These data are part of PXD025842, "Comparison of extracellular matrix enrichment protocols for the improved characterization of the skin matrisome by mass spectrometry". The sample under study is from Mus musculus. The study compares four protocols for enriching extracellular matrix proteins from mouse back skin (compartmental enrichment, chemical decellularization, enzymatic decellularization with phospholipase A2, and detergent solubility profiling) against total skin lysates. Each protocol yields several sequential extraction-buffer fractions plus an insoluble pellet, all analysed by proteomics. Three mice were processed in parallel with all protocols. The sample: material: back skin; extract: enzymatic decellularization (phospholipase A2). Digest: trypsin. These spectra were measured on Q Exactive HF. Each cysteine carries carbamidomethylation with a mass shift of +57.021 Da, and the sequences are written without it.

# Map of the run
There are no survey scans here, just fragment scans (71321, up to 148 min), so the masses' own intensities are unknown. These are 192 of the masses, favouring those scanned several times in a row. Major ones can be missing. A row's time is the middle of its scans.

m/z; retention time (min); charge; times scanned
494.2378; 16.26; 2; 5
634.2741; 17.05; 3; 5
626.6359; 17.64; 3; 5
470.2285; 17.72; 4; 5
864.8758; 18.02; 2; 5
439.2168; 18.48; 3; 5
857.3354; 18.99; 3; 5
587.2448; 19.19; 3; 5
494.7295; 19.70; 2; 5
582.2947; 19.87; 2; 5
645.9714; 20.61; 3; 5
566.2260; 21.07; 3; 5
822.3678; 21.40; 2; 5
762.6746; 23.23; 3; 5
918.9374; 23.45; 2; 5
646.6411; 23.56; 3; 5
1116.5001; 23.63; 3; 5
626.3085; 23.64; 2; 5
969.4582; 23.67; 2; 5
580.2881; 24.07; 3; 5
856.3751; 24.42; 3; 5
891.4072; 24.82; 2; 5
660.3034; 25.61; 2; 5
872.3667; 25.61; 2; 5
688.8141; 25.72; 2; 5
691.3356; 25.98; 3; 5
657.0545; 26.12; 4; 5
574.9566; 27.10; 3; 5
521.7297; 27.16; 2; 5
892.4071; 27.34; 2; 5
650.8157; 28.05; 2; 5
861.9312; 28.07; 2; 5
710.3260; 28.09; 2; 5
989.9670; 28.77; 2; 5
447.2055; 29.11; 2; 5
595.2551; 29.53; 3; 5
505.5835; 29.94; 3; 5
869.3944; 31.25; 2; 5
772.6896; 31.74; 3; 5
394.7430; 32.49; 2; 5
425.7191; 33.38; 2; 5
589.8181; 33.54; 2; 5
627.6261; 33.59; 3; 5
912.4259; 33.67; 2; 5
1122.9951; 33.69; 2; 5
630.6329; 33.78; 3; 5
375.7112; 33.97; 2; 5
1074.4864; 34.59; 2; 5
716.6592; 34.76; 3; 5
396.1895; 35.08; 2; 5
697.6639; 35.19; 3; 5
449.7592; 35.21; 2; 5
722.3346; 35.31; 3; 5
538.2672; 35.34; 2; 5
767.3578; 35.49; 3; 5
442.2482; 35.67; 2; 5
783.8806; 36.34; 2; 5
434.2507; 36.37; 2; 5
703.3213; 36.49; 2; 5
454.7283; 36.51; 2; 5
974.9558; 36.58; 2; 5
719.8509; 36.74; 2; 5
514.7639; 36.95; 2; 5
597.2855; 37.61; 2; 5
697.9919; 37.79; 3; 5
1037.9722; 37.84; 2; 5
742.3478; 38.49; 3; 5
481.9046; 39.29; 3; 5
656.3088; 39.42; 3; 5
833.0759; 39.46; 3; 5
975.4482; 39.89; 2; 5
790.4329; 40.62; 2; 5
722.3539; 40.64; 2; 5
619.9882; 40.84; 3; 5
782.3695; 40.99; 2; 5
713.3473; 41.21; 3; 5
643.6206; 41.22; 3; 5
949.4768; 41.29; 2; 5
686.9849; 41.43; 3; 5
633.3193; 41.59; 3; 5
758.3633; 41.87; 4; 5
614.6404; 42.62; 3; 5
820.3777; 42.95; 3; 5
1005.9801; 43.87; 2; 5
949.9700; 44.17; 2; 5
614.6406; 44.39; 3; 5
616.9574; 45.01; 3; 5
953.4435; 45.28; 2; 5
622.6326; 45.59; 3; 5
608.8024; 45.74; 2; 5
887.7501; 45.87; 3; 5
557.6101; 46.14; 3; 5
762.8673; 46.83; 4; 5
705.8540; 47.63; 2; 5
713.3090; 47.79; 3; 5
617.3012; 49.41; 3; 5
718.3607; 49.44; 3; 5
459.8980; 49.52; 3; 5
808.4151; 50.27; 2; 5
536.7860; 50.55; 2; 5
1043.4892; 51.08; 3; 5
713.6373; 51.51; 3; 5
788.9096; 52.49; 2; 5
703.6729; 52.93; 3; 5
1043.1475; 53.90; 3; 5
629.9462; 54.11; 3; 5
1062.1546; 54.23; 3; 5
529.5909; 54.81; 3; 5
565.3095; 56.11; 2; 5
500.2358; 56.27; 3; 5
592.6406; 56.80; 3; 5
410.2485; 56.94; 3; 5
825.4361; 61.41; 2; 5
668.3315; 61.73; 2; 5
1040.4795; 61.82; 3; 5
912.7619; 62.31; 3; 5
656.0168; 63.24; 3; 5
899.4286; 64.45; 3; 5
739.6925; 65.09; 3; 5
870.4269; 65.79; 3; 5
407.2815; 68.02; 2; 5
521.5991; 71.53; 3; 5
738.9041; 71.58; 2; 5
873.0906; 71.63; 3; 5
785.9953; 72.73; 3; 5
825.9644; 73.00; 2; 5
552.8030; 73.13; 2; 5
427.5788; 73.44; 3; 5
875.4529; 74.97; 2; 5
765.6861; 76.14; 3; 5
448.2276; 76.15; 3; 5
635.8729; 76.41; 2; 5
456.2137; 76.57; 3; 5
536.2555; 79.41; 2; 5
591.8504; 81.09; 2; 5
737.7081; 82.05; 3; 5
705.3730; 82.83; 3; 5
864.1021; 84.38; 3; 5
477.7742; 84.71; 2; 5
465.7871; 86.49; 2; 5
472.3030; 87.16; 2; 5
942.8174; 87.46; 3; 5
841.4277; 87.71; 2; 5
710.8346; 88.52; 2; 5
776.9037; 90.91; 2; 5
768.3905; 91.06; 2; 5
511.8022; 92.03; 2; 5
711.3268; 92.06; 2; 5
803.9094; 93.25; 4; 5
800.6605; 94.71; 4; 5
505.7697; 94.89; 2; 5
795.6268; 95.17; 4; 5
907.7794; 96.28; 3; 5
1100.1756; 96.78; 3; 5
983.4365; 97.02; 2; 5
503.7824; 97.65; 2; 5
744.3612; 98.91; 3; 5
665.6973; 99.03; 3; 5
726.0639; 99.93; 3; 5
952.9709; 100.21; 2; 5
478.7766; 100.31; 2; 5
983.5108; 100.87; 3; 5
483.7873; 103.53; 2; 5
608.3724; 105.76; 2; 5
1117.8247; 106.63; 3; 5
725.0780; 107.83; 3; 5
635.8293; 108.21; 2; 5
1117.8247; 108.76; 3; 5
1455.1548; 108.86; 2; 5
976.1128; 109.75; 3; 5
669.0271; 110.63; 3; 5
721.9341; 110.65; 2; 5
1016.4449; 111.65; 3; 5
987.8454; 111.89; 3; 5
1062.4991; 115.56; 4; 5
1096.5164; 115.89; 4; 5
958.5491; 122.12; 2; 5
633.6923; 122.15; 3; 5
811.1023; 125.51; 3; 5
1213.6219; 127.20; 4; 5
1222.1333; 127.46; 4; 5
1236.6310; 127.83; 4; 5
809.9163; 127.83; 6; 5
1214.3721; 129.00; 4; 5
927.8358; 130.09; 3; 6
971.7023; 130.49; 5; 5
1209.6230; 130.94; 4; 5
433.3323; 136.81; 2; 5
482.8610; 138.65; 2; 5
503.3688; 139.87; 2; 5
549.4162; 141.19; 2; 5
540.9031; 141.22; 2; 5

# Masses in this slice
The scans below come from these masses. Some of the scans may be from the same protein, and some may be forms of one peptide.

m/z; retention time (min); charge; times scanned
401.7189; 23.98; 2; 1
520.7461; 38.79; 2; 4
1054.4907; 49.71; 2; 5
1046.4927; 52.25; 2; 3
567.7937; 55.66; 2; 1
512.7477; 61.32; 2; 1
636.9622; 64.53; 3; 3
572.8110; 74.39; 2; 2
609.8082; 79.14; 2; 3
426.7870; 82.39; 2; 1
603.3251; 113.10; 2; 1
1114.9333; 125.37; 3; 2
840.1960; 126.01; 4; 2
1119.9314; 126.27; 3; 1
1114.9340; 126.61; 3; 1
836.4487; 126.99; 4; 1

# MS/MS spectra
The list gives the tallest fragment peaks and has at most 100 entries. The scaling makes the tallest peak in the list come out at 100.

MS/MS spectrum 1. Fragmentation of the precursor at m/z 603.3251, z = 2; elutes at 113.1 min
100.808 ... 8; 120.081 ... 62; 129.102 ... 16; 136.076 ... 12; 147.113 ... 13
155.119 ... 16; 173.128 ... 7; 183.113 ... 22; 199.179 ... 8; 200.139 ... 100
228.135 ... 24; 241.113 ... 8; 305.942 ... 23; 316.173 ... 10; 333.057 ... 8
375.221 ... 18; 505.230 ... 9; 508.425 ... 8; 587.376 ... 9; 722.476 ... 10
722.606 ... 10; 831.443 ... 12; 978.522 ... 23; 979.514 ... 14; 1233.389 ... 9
Call: NLFDELVLDK (firm, 99%)
From: Murinoglobulin-1 (Mug1, P28665)
Peaks accounted for:
y1 147.113
y3 375.221
y5 587.376
y7 831.443
y8 978.522
b2 228.135
y1-H2O 129.102
a2 200.139
internal-LFDE 505.230
imm. F 120.081

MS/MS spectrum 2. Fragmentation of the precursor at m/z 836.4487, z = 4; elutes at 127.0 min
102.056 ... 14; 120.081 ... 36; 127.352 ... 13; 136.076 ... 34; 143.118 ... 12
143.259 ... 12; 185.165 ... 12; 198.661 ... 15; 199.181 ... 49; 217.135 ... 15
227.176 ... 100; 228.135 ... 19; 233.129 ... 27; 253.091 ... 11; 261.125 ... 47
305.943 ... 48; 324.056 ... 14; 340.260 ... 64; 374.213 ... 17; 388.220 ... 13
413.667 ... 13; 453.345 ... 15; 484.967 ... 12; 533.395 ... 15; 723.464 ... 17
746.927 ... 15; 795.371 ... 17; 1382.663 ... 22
Call: ILLLPYVSSELNMIIM(+15.99)LPDEHVELSTVEK isolated at M+1 (speculative, 25%); else ILLLPYVSSELNM(+15.99)IIMLPDEHVELSTVEK isolated at M+1 (speculative, 20%); else ILLLP(+15.99)YVSSELNMIIMLPDEHVELSTVEK isolated at M+1 (speculative, 10%)
The site of the modification is ambiguous.
From: Serpin B6 (Serpinb6, Q60854), if the peptide is right
Peaks accounted for (first sequence):
y12 1382.663
b2 227.176
b3 340.260
b4 453.345
a2 199.181
internal-LN 228.135
internal-PY-CO 233.129
internal-PY 261.125
internal-IIM(+15.99) 374.213
imm. E 102.056
imm. Y 136.076

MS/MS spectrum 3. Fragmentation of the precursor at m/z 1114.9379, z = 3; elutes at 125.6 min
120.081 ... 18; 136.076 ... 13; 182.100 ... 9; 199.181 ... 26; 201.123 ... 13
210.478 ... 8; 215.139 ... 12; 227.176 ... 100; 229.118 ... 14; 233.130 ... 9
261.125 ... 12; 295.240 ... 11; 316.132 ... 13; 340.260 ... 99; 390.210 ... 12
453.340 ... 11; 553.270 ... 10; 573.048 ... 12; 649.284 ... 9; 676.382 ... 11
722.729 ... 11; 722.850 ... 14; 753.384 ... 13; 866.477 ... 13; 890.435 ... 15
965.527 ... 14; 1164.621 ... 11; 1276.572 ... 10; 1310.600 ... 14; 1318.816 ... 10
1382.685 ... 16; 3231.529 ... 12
Call: ILLLPYVSSELNMIIM(+15.99)LPDEHVELSTVEK isolated at M+1 (speculative, 30%); else ILLLPYVSSELNM(+15.99)IIMLPDEHVELSTVEK isolated at M+1 (speculative, 20%); else ILLLP(+15.99)YVSSELNMIIMLPDEHVELSTVEK isolated at M+1 (speculative, 5%)
The site of the modification is ambiguous.
From: Serpin B6 (Serpinb6, Q60854), if the peptide is right
Peaks accounted for (first sequence):
y6 676.382
y12 1382.685
b2 227.176
b3 340.260
b4 453.340
a2 199.181
internal-LS 201.123
internal-VE 229.118
internal-PY-CO 233.130
internal-PY 261.125
imm. Y 136.076

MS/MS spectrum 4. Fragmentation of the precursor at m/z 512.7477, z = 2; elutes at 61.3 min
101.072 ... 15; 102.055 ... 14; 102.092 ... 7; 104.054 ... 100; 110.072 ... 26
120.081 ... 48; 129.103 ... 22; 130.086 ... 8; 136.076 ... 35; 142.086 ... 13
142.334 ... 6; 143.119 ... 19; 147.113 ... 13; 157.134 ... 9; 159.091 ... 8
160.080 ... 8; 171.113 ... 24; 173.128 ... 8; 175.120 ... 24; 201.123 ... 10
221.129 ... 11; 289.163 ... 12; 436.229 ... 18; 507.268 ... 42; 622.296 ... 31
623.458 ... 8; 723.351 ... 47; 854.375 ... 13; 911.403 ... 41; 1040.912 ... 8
Call: LGMTDAFGGR (firm, 99%)
From: Serpin B6 (Serpinb6, Q60854)
Peaks accounted for:
y1 175.120
y3 289.163
y4 436.229
y5 507.268
y6 622.296
y7 723.351
y8 854.375
y9 911.403
b2 171.113
a2 143.119
imm. M 104.054
imm. F 120.081

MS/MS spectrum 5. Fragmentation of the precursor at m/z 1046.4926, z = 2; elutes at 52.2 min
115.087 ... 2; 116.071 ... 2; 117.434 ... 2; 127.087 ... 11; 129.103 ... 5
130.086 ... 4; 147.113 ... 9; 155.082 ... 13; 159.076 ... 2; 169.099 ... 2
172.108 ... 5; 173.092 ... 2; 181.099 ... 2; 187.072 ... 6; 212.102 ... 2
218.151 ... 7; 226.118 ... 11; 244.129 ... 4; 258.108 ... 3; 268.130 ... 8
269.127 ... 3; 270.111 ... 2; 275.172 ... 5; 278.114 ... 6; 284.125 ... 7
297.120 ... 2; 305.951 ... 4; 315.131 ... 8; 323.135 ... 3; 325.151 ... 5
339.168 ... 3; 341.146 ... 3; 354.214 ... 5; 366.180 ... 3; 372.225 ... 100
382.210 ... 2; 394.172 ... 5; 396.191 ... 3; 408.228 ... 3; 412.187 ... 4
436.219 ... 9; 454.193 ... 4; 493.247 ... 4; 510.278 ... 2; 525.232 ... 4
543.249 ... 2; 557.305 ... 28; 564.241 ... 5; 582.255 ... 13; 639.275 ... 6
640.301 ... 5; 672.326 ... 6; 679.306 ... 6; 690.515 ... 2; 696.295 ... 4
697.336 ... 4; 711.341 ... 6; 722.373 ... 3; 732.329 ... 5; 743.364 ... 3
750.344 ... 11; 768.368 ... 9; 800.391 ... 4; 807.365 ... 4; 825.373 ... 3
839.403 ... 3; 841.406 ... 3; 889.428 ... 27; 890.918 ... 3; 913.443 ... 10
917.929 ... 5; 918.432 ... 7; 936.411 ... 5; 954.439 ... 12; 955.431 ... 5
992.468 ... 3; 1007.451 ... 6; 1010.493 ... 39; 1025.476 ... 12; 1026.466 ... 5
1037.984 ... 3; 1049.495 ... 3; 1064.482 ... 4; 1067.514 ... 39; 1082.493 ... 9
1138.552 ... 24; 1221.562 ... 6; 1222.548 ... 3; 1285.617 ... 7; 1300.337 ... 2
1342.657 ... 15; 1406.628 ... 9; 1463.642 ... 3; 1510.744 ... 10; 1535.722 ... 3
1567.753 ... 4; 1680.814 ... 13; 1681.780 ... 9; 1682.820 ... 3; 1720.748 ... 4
Call: MMPHANKVTQTFGENMQK (tentative, 50%); else MMPHANKVTQFTGENMQK (speculative, 10%)
The order of two neighbouring residues is in doubt.
From: Apolipoprotein A-IV (Apoa4, P06728), if the peptide is right
Peaks accounted for (first sequence):
y1 147.113
y2 275.172
y8 954.439
y9 1082.493
b9 1010.493
b10 1138.552
y1-H2O 129.103
y1-NH3 130.086
y9-H2O 1064.482
parent-NH3^2 1037.984

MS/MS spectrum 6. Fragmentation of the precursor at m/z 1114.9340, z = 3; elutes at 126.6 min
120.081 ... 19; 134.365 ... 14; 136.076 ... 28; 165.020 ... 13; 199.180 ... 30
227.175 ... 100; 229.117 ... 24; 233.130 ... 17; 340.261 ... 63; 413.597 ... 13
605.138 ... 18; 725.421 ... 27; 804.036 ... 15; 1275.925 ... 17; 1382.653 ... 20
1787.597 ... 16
Call: ILLLPYVSSELNMIIM(+15.99)LPDEHVELSTVEK isolated at M+1 (speculative, 25%); else ILLLPYVSSELNM(+15.99)IIMLPDEHVELSTVEK isolated at M+1 (speculative, 15%); else ILLLPYVSSELNMIIMLP(+15.99)DEHVELSTVEK isolated at M+1 (speculative, 5%); else ILLLP(+15.99)YVSSELNMIIMLPDEHVELSTVEK isolated at M+1 (speculative, 5%)
The site of the modification is ambiguous.
From: Serpin B6 (Serpinb6, Q60854), if the peptide is right
Peaks accounted for (first sequence):
y12 1382.653
b2 227.175
b3 340.261
a2 199.180
internal-VE 229.117
imm. Y 136.076

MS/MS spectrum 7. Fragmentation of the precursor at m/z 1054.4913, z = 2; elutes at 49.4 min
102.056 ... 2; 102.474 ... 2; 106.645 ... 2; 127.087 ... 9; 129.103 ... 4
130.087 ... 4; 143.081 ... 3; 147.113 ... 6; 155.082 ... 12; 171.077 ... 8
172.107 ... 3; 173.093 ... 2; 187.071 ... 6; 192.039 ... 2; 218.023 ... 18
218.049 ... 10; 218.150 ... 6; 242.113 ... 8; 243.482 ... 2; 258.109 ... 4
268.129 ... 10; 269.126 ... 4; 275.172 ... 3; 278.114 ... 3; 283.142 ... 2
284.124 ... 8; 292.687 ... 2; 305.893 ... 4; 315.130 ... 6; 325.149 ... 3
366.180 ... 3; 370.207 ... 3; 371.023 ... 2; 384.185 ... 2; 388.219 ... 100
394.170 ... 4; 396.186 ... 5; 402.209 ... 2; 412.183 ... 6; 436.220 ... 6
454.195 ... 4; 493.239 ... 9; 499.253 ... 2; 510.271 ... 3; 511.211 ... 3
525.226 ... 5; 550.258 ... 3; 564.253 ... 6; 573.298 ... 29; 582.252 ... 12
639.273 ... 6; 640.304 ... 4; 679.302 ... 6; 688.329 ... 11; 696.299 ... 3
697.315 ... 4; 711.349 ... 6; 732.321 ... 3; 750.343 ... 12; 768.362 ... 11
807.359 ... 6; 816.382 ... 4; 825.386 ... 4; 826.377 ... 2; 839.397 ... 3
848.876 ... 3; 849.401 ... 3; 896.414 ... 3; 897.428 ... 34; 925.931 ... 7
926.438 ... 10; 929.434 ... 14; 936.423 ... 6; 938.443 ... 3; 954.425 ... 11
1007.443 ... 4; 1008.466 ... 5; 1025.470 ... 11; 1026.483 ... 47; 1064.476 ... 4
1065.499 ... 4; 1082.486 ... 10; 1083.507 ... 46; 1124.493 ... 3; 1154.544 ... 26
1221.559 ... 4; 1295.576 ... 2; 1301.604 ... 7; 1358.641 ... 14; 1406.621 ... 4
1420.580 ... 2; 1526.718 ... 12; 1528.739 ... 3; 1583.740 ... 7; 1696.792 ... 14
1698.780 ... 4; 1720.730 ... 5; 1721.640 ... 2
Call: M(+15.99)MPHANKVTQTFGENMQK (tentative, 60%); else MM(+15.99)PHANKVTQTFGENMQK (speculative, 25%)
The site of the modification is ambiguous.
From: Apolipoprotein A-IV (Apoa4, P06728)
Peaks accounted for (first sequence):
y1 147.113
y2 275.172
y8 954.425
y9 1082.486
b7 826.377
b9 1026.483
b10 1154.544
y1-H2O 129.103
y1-NH3 130.087
y8-H2O 936.423
y9-H2O 1064.476
b9-H2O 1008.466
imm. E 102.056

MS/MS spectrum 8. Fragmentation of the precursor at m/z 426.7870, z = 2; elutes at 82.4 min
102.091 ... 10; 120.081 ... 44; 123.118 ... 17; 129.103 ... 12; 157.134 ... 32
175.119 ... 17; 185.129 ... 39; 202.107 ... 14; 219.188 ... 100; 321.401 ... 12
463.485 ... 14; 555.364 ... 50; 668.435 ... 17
Call: ALLPGLLR (good, 90%)
From: Calpain-12 (Capn12, Q9ER56)
Peaks accounted for:
y1 175.119
y5 555.364
y6 668.435
b2 185.129
a2 157.134

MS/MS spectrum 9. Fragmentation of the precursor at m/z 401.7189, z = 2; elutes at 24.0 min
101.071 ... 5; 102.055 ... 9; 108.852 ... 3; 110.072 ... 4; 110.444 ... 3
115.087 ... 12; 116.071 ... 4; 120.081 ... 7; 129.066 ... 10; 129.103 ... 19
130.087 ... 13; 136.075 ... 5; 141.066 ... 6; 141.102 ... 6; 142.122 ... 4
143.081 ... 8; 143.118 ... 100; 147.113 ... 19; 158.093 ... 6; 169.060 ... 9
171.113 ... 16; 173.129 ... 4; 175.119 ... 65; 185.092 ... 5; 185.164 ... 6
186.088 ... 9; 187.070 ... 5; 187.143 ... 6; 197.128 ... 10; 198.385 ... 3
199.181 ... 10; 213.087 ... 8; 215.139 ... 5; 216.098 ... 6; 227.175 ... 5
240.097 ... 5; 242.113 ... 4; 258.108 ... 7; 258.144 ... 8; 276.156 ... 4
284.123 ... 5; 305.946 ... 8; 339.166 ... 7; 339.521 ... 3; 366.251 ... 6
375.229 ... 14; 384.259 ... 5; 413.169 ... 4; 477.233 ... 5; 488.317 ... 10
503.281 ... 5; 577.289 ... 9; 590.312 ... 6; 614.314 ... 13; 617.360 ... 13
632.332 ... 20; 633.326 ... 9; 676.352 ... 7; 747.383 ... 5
Call: GLEQVEK (firm, 98%)
From: Alpha-actinin-3 (Actn3, O88990)
Peaks accounted for:
y1 147.113
y2 276.156
y3 375.229
y4 503.281
y5 632.332
b2 171.113
y1-H2O 129.103
y1-NH3 130.087
y2-H2O 258.144
y5-H2O 614.314
a2 143.118
imm. Q 101.071
imm. E 102.055

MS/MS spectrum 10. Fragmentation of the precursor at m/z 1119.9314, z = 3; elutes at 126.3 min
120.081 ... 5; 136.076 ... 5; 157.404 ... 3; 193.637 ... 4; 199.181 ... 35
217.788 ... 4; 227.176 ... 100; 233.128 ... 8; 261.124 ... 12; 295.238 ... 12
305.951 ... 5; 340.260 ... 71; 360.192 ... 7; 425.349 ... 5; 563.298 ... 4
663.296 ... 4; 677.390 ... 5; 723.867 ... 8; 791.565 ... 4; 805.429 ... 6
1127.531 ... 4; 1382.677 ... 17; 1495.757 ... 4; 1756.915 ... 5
Call: ILLLPYVSSELNM(+15.99)IIM(+15.99)LPDEHVELSTVEK (tentative, 60%)
From: Serpin B6 (Serpinb6, Q60854), if the peptide is right
Peaks accounted for:
y5 563.298
y7 805.429
y12 1382.677
y13 1495.757
b2 227.176
b3 340.260
a2 199.181
internal-PY-CO 233.128
internal-PY 261.124
internal-PYV 360.192
internal-PYVSSE 663.296
imm. Y 136.076

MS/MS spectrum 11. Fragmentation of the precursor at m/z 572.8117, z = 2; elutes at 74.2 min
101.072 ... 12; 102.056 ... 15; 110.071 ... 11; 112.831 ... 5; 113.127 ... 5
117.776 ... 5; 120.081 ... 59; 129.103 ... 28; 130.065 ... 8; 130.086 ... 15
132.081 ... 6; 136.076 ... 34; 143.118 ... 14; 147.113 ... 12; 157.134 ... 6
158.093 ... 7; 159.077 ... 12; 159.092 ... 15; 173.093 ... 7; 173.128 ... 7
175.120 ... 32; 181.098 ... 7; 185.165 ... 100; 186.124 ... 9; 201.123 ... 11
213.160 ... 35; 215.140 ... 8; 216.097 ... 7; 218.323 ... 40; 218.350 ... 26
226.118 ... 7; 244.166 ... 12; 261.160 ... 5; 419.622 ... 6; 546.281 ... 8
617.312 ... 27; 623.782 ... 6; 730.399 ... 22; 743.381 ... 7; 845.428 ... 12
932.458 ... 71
Call: LVSDIANAWR (firm, 99%)
From: Alpha-actinin-3 (Actn3, O88990)
Peaks accounted for:
y1 175.120
y4 546.281
y5 617.312
y6 730.399
y7 845.428
y8 932.458
b2 213.160
y1-NH3 158.093
a2 185.165
imm. W 159.092

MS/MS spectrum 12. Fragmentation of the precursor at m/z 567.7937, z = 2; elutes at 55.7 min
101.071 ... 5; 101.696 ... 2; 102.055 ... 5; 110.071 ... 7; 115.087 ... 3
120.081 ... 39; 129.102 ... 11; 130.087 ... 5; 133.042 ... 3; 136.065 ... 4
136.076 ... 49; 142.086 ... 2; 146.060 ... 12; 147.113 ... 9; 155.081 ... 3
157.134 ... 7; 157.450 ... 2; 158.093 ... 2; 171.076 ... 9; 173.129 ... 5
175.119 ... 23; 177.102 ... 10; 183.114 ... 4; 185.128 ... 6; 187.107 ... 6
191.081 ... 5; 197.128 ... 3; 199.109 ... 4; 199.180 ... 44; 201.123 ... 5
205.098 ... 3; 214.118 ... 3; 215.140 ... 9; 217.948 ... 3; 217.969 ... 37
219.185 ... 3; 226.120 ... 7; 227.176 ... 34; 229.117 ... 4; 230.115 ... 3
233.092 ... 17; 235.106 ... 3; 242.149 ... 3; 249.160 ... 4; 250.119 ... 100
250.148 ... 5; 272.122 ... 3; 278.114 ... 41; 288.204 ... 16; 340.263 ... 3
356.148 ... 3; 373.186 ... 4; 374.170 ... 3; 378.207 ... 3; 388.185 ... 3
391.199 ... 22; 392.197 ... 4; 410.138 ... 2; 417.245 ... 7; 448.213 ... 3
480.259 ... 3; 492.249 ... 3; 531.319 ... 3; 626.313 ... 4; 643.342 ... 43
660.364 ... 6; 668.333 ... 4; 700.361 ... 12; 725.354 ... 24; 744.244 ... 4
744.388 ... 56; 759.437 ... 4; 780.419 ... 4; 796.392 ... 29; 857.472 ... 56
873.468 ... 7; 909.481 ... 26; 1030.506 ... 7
Call: NYITPEELR (firm, 99%)
From: Alpha-actinin-3 (Actn3, O88990)
Peaks accounted for:
y1 175.119
y2 288.204
y3 417.245
y5 643.342
y6 744.388
y7 857.472
b2 278.114
b3 391.199
b4 492.249
y1-NH3 158.093
y5-NH3 626.313
b3-H2O 373.186
b3-NH3 374.170
a2 250.119
internal-IT-H2O 197.128
internal-TP 199.109
internal-IT 215.140
internal-PEE 356.148
imm. E 102.055
imm. Y 136.076
Likely co-fragmented peptide: LIIAGTSAYAR (2+), giving b2 227.176, b3 340.263, y4 480.259, y6 668.333, y7 725.354, y8 796.392, y9 909.481

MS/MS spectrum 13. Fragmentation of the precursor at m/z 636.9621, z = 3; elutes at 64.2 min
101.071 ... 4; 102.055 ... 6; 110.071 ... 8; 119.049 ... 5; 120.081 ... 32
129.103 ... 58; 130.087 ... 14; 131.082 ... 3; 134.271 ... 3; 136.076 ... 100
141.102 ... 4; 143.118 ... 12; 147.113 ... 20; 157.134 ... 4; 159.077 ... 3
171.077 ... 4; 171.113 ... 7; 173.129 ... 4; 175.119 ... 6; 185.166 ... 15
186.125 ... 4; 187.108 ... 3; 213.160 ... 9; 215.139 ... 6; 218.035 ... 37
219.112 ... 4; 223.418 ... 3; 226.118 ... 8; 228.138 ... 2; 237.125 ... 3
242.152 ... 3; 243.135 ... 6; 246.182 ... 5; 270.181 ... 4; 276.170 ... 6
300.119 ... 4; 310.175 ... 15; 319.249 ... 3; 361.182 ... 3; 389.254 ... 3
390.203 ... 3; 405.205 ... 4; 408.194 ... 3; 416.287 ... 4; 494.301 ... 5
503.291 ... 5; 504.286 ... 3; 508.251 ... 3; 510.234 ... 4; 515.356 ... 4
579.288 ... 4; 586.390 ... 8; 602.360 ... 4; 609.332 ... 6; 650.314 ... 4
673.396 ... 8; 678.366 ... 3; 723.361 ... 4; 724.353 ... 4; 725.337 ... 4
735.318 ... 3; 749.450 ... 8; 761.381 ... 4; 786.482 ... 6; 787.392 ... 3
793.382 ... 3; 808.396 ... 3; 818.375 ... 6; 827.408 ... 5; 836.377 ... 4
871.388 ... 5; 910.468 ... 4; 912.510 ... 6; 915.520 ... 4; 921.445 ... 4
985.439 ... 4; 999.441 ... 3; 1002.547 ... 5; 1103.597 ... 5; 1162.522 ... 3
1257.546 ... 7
Call: FKLEENYNM(+15.99)N(+0.98)DALYK (firm, 98%)
From: Serpin B6 (Serpinb6, Q60854)
Peaks accounted for:
y1 147.113
y2 310.175
y4 494.301
y5 609.332
y6 724.353
y7 871.388
y8 985.439
b2 276.170
b3 389.254
b6 761.381
y1-H2O 129.103
y1-NH3 130.087
b3-H2O^2 186.125
imm. E 102.055
imm. F 120.081
imm. Y 136.076

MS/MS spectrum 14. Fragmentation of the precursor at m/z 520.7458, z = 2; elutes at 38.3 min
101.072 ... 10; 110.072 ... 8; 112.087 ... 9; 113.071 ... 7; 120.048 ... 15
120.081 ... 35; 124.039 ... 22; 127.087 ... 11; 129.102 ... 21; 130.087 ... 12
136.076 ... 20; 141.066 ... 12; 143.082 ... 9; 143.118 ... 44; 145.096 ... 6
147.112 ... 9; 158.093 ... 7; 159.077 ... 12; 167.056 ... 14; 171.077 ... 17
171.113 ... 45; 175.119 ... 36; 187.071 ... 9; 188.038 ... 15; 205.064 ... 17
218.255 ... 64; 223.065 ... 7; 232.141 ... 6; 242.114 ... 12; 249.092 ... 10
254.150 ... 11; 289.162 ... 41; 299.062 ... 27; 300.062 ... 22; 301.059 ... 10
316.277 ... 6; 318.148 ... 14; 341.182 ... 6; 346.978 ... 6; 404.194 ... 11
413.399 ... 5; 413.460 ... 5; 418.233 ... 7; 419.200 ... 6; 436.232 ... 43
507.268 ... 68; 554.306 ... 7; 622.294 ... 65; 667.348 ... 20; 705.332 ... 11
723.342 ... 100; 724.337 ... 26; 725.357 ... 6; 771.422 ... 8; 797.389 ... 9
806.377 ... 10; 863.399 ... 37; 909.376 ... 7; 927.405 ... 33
Relative to scan 4, the neutral mass is about 16.00 Da heavier. The peaks in common include scan 4's b2, y1, y3, y4, y5, y6 and y7. Shifted by that mass: scan 4's y9 to 927.405.
Call: LGM(+15.99)TDAFGGR (firm, 99%)
From: Serpin B6 (Serpinb6, Q60854)
Peaks accounted for:
y1 175.119
y2 232.141
y3 289.162
y4 436.232
y5 507.268
y6 622.294
y7 723.342
y9 927.405
b2 171.113
b3 318.148
b4 419.200
y1-NH3 158.093
y7-H2O 705.332
y8-CH4SO 806.377
y9-CH4SO 863.399
b3-CH4SO 254.150
a2 143.118
internal-DA-CO 159.077
internal-DA 187.071
internal-GM(+15.99) 205.064
internal-M(+15.99)T 249.092
imm. R-NH3 112.087
imm. F 120.081

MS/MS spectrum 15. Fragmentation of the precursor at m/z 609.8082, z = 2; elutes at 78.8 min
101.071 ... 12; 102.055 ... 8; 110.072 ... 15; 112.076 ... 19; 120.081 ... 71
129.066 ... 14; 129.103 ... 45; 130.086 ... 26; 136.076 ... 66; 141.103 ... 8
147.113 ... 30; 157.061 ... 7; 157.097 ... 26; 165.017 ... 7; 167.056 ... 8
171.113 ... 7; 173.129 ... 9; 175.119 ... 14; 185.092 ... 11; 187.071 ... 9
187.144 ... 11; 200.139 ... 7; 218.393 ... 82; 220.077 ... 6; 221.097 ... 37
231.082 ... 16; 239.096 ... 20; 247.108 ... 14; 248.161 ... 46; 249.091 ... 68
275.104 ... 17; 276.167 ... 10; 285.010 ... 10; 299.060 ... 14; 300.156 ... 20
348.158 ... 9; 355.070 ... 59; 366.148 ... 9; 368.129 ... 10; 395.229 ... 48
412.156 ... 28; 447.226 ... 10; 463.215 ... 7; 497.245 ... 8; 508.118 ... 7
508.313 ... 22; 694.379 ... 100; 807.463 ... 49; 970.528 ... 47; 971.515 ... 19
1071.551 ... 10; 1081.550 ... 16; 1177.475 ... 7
Call: M(+15.99)TYIGEIFTK (firm, 99%)
From: Serpin B6 (Serpinb6, Q60854)
Peaks accounted for:
y1 147.113
y2 248.161
y3 395.229
y4 508.313
y6 694.379
y7 807.463
y8 970.528
b2 249.091
b3 412.156
y1-H2O 129.103
y1-NH3 130.086
b2-CH4SO 185.092
b2-H2O 231.082
b3-CH4SO 348.158
a2 221.097
internal-IG 171.113
internal-GE 187.071
internal-IGE 300.156
internal-GEIF 447.226
imm. E 102.055
imm. F 120.081
imm. Y 136.076

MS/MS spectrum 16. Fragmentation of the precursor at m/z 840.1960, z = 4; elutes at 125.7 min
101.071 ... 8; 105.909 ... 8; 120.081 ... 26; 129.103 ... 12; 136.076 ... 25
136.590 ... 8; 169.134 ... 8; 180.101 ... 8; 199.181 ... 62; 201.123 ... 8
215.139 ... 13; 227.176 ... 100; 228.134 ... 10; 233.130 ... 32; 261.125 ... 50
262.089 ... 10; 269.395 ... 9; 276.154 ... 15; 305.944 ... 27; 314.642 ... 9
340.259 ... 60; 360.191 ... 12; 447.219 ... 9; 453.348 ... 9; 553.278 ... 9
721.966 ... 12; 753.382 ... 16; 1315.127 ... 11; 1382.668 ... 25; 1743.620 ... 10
Call: ILLLPYVSSELNM(+15.99)IIM(+15.99)LPDEHVELSTVEK (tentative, 60%)
From: Serpin B6 (Serpinb6, Q60854), if the peptide is right
Peaks accounted for:
y2 276.154
y12 1382.668
b2 227.176
b3 340.259
b4 453.348
y1-H2O 129.103
a2 199.181
internal-LS 201.123
internal-LN 228.134
internal-PY-CO 233.130
internal-PY 261.125
internal-PYV 360.191
imm. Y 136.076

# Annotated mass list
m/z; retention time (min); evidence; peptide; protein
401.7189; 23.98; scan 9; GLEQVEK; Actn3
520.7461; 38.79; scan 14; LGM(+15.99)TDAFGGR; Serpinb6
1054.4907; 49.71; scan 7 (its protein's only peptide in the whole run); M(+15.99)MPHANKVTQTFGENMQK (site uncertain); Apoa4 (rests on one peptide)
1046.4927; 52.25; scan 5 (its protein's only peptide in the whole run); MMPHANKVTQTFGENMQK (uncertain); Apoa4, if the peptide is right (rests on one peptide)
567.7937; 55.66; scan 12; NYITPEELR; Actn3
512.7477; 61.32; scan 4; LGMTDAFGGR; Serpinb6
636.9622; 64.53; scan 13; FKLEENYNM(+15.99)N(+0.98)DALYK; Serpinb6
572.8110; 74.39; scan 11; LVSDIANAWR; Actn3
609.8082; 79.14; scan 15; M(+15.99)TYIGEIFTK; Serpinb6
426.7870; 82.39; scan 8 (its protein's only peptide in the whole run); ALLPGLLR; Capn12 (rests on one peptide)
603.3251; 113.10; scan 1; NLFDELVLDK; Mug1
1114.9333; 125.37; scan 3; ILLLPYVSSELNMIIM(+15.99)LPDEHVELSTVEK isolated at M+1 (only a guess); Serpinb6, if the peptide is right
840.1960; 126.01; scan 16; ILLLPYVSSELNM(+15.99)IIM(+15.99)LPDEHVELSTVEK (uncertain); Serpinb6, if the peptide is right
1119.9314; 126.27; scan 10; ILLLPYVSSELNM(+15.99)IIM(+15.99)LPDEHVELSTVEK (uncertain); Serpinb6, if the peptide is right
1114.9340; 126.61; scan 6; ILLLPYVSSELNMIIM(+15.99)LPDEHVELSTVEK isolated at M+1 (only a guess); Serpinb6, if the peptide is right
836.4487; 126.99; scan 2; ILLLPYVSSELNMIIM(+15.99)LPDEHVELSTVEK isolated at M+1 (only a guess); Serpinb6, if the peptide is right

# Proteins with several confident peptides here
- Scans 4, 13, 14 and 15: 3 peptides of Serpin B6 (Serpinb6, Q60854). These scans cover residues 210-219 and 276-300 of its 378 residues. Scans 2, 3, 6, 10 and 16 may belong here too.
- Scans 9, 11 and 12: 3 peptides of Alpha-actinin-3 (Actn3, O88990). These scans cover residues 373-389 and 849-857 of its 900 residues.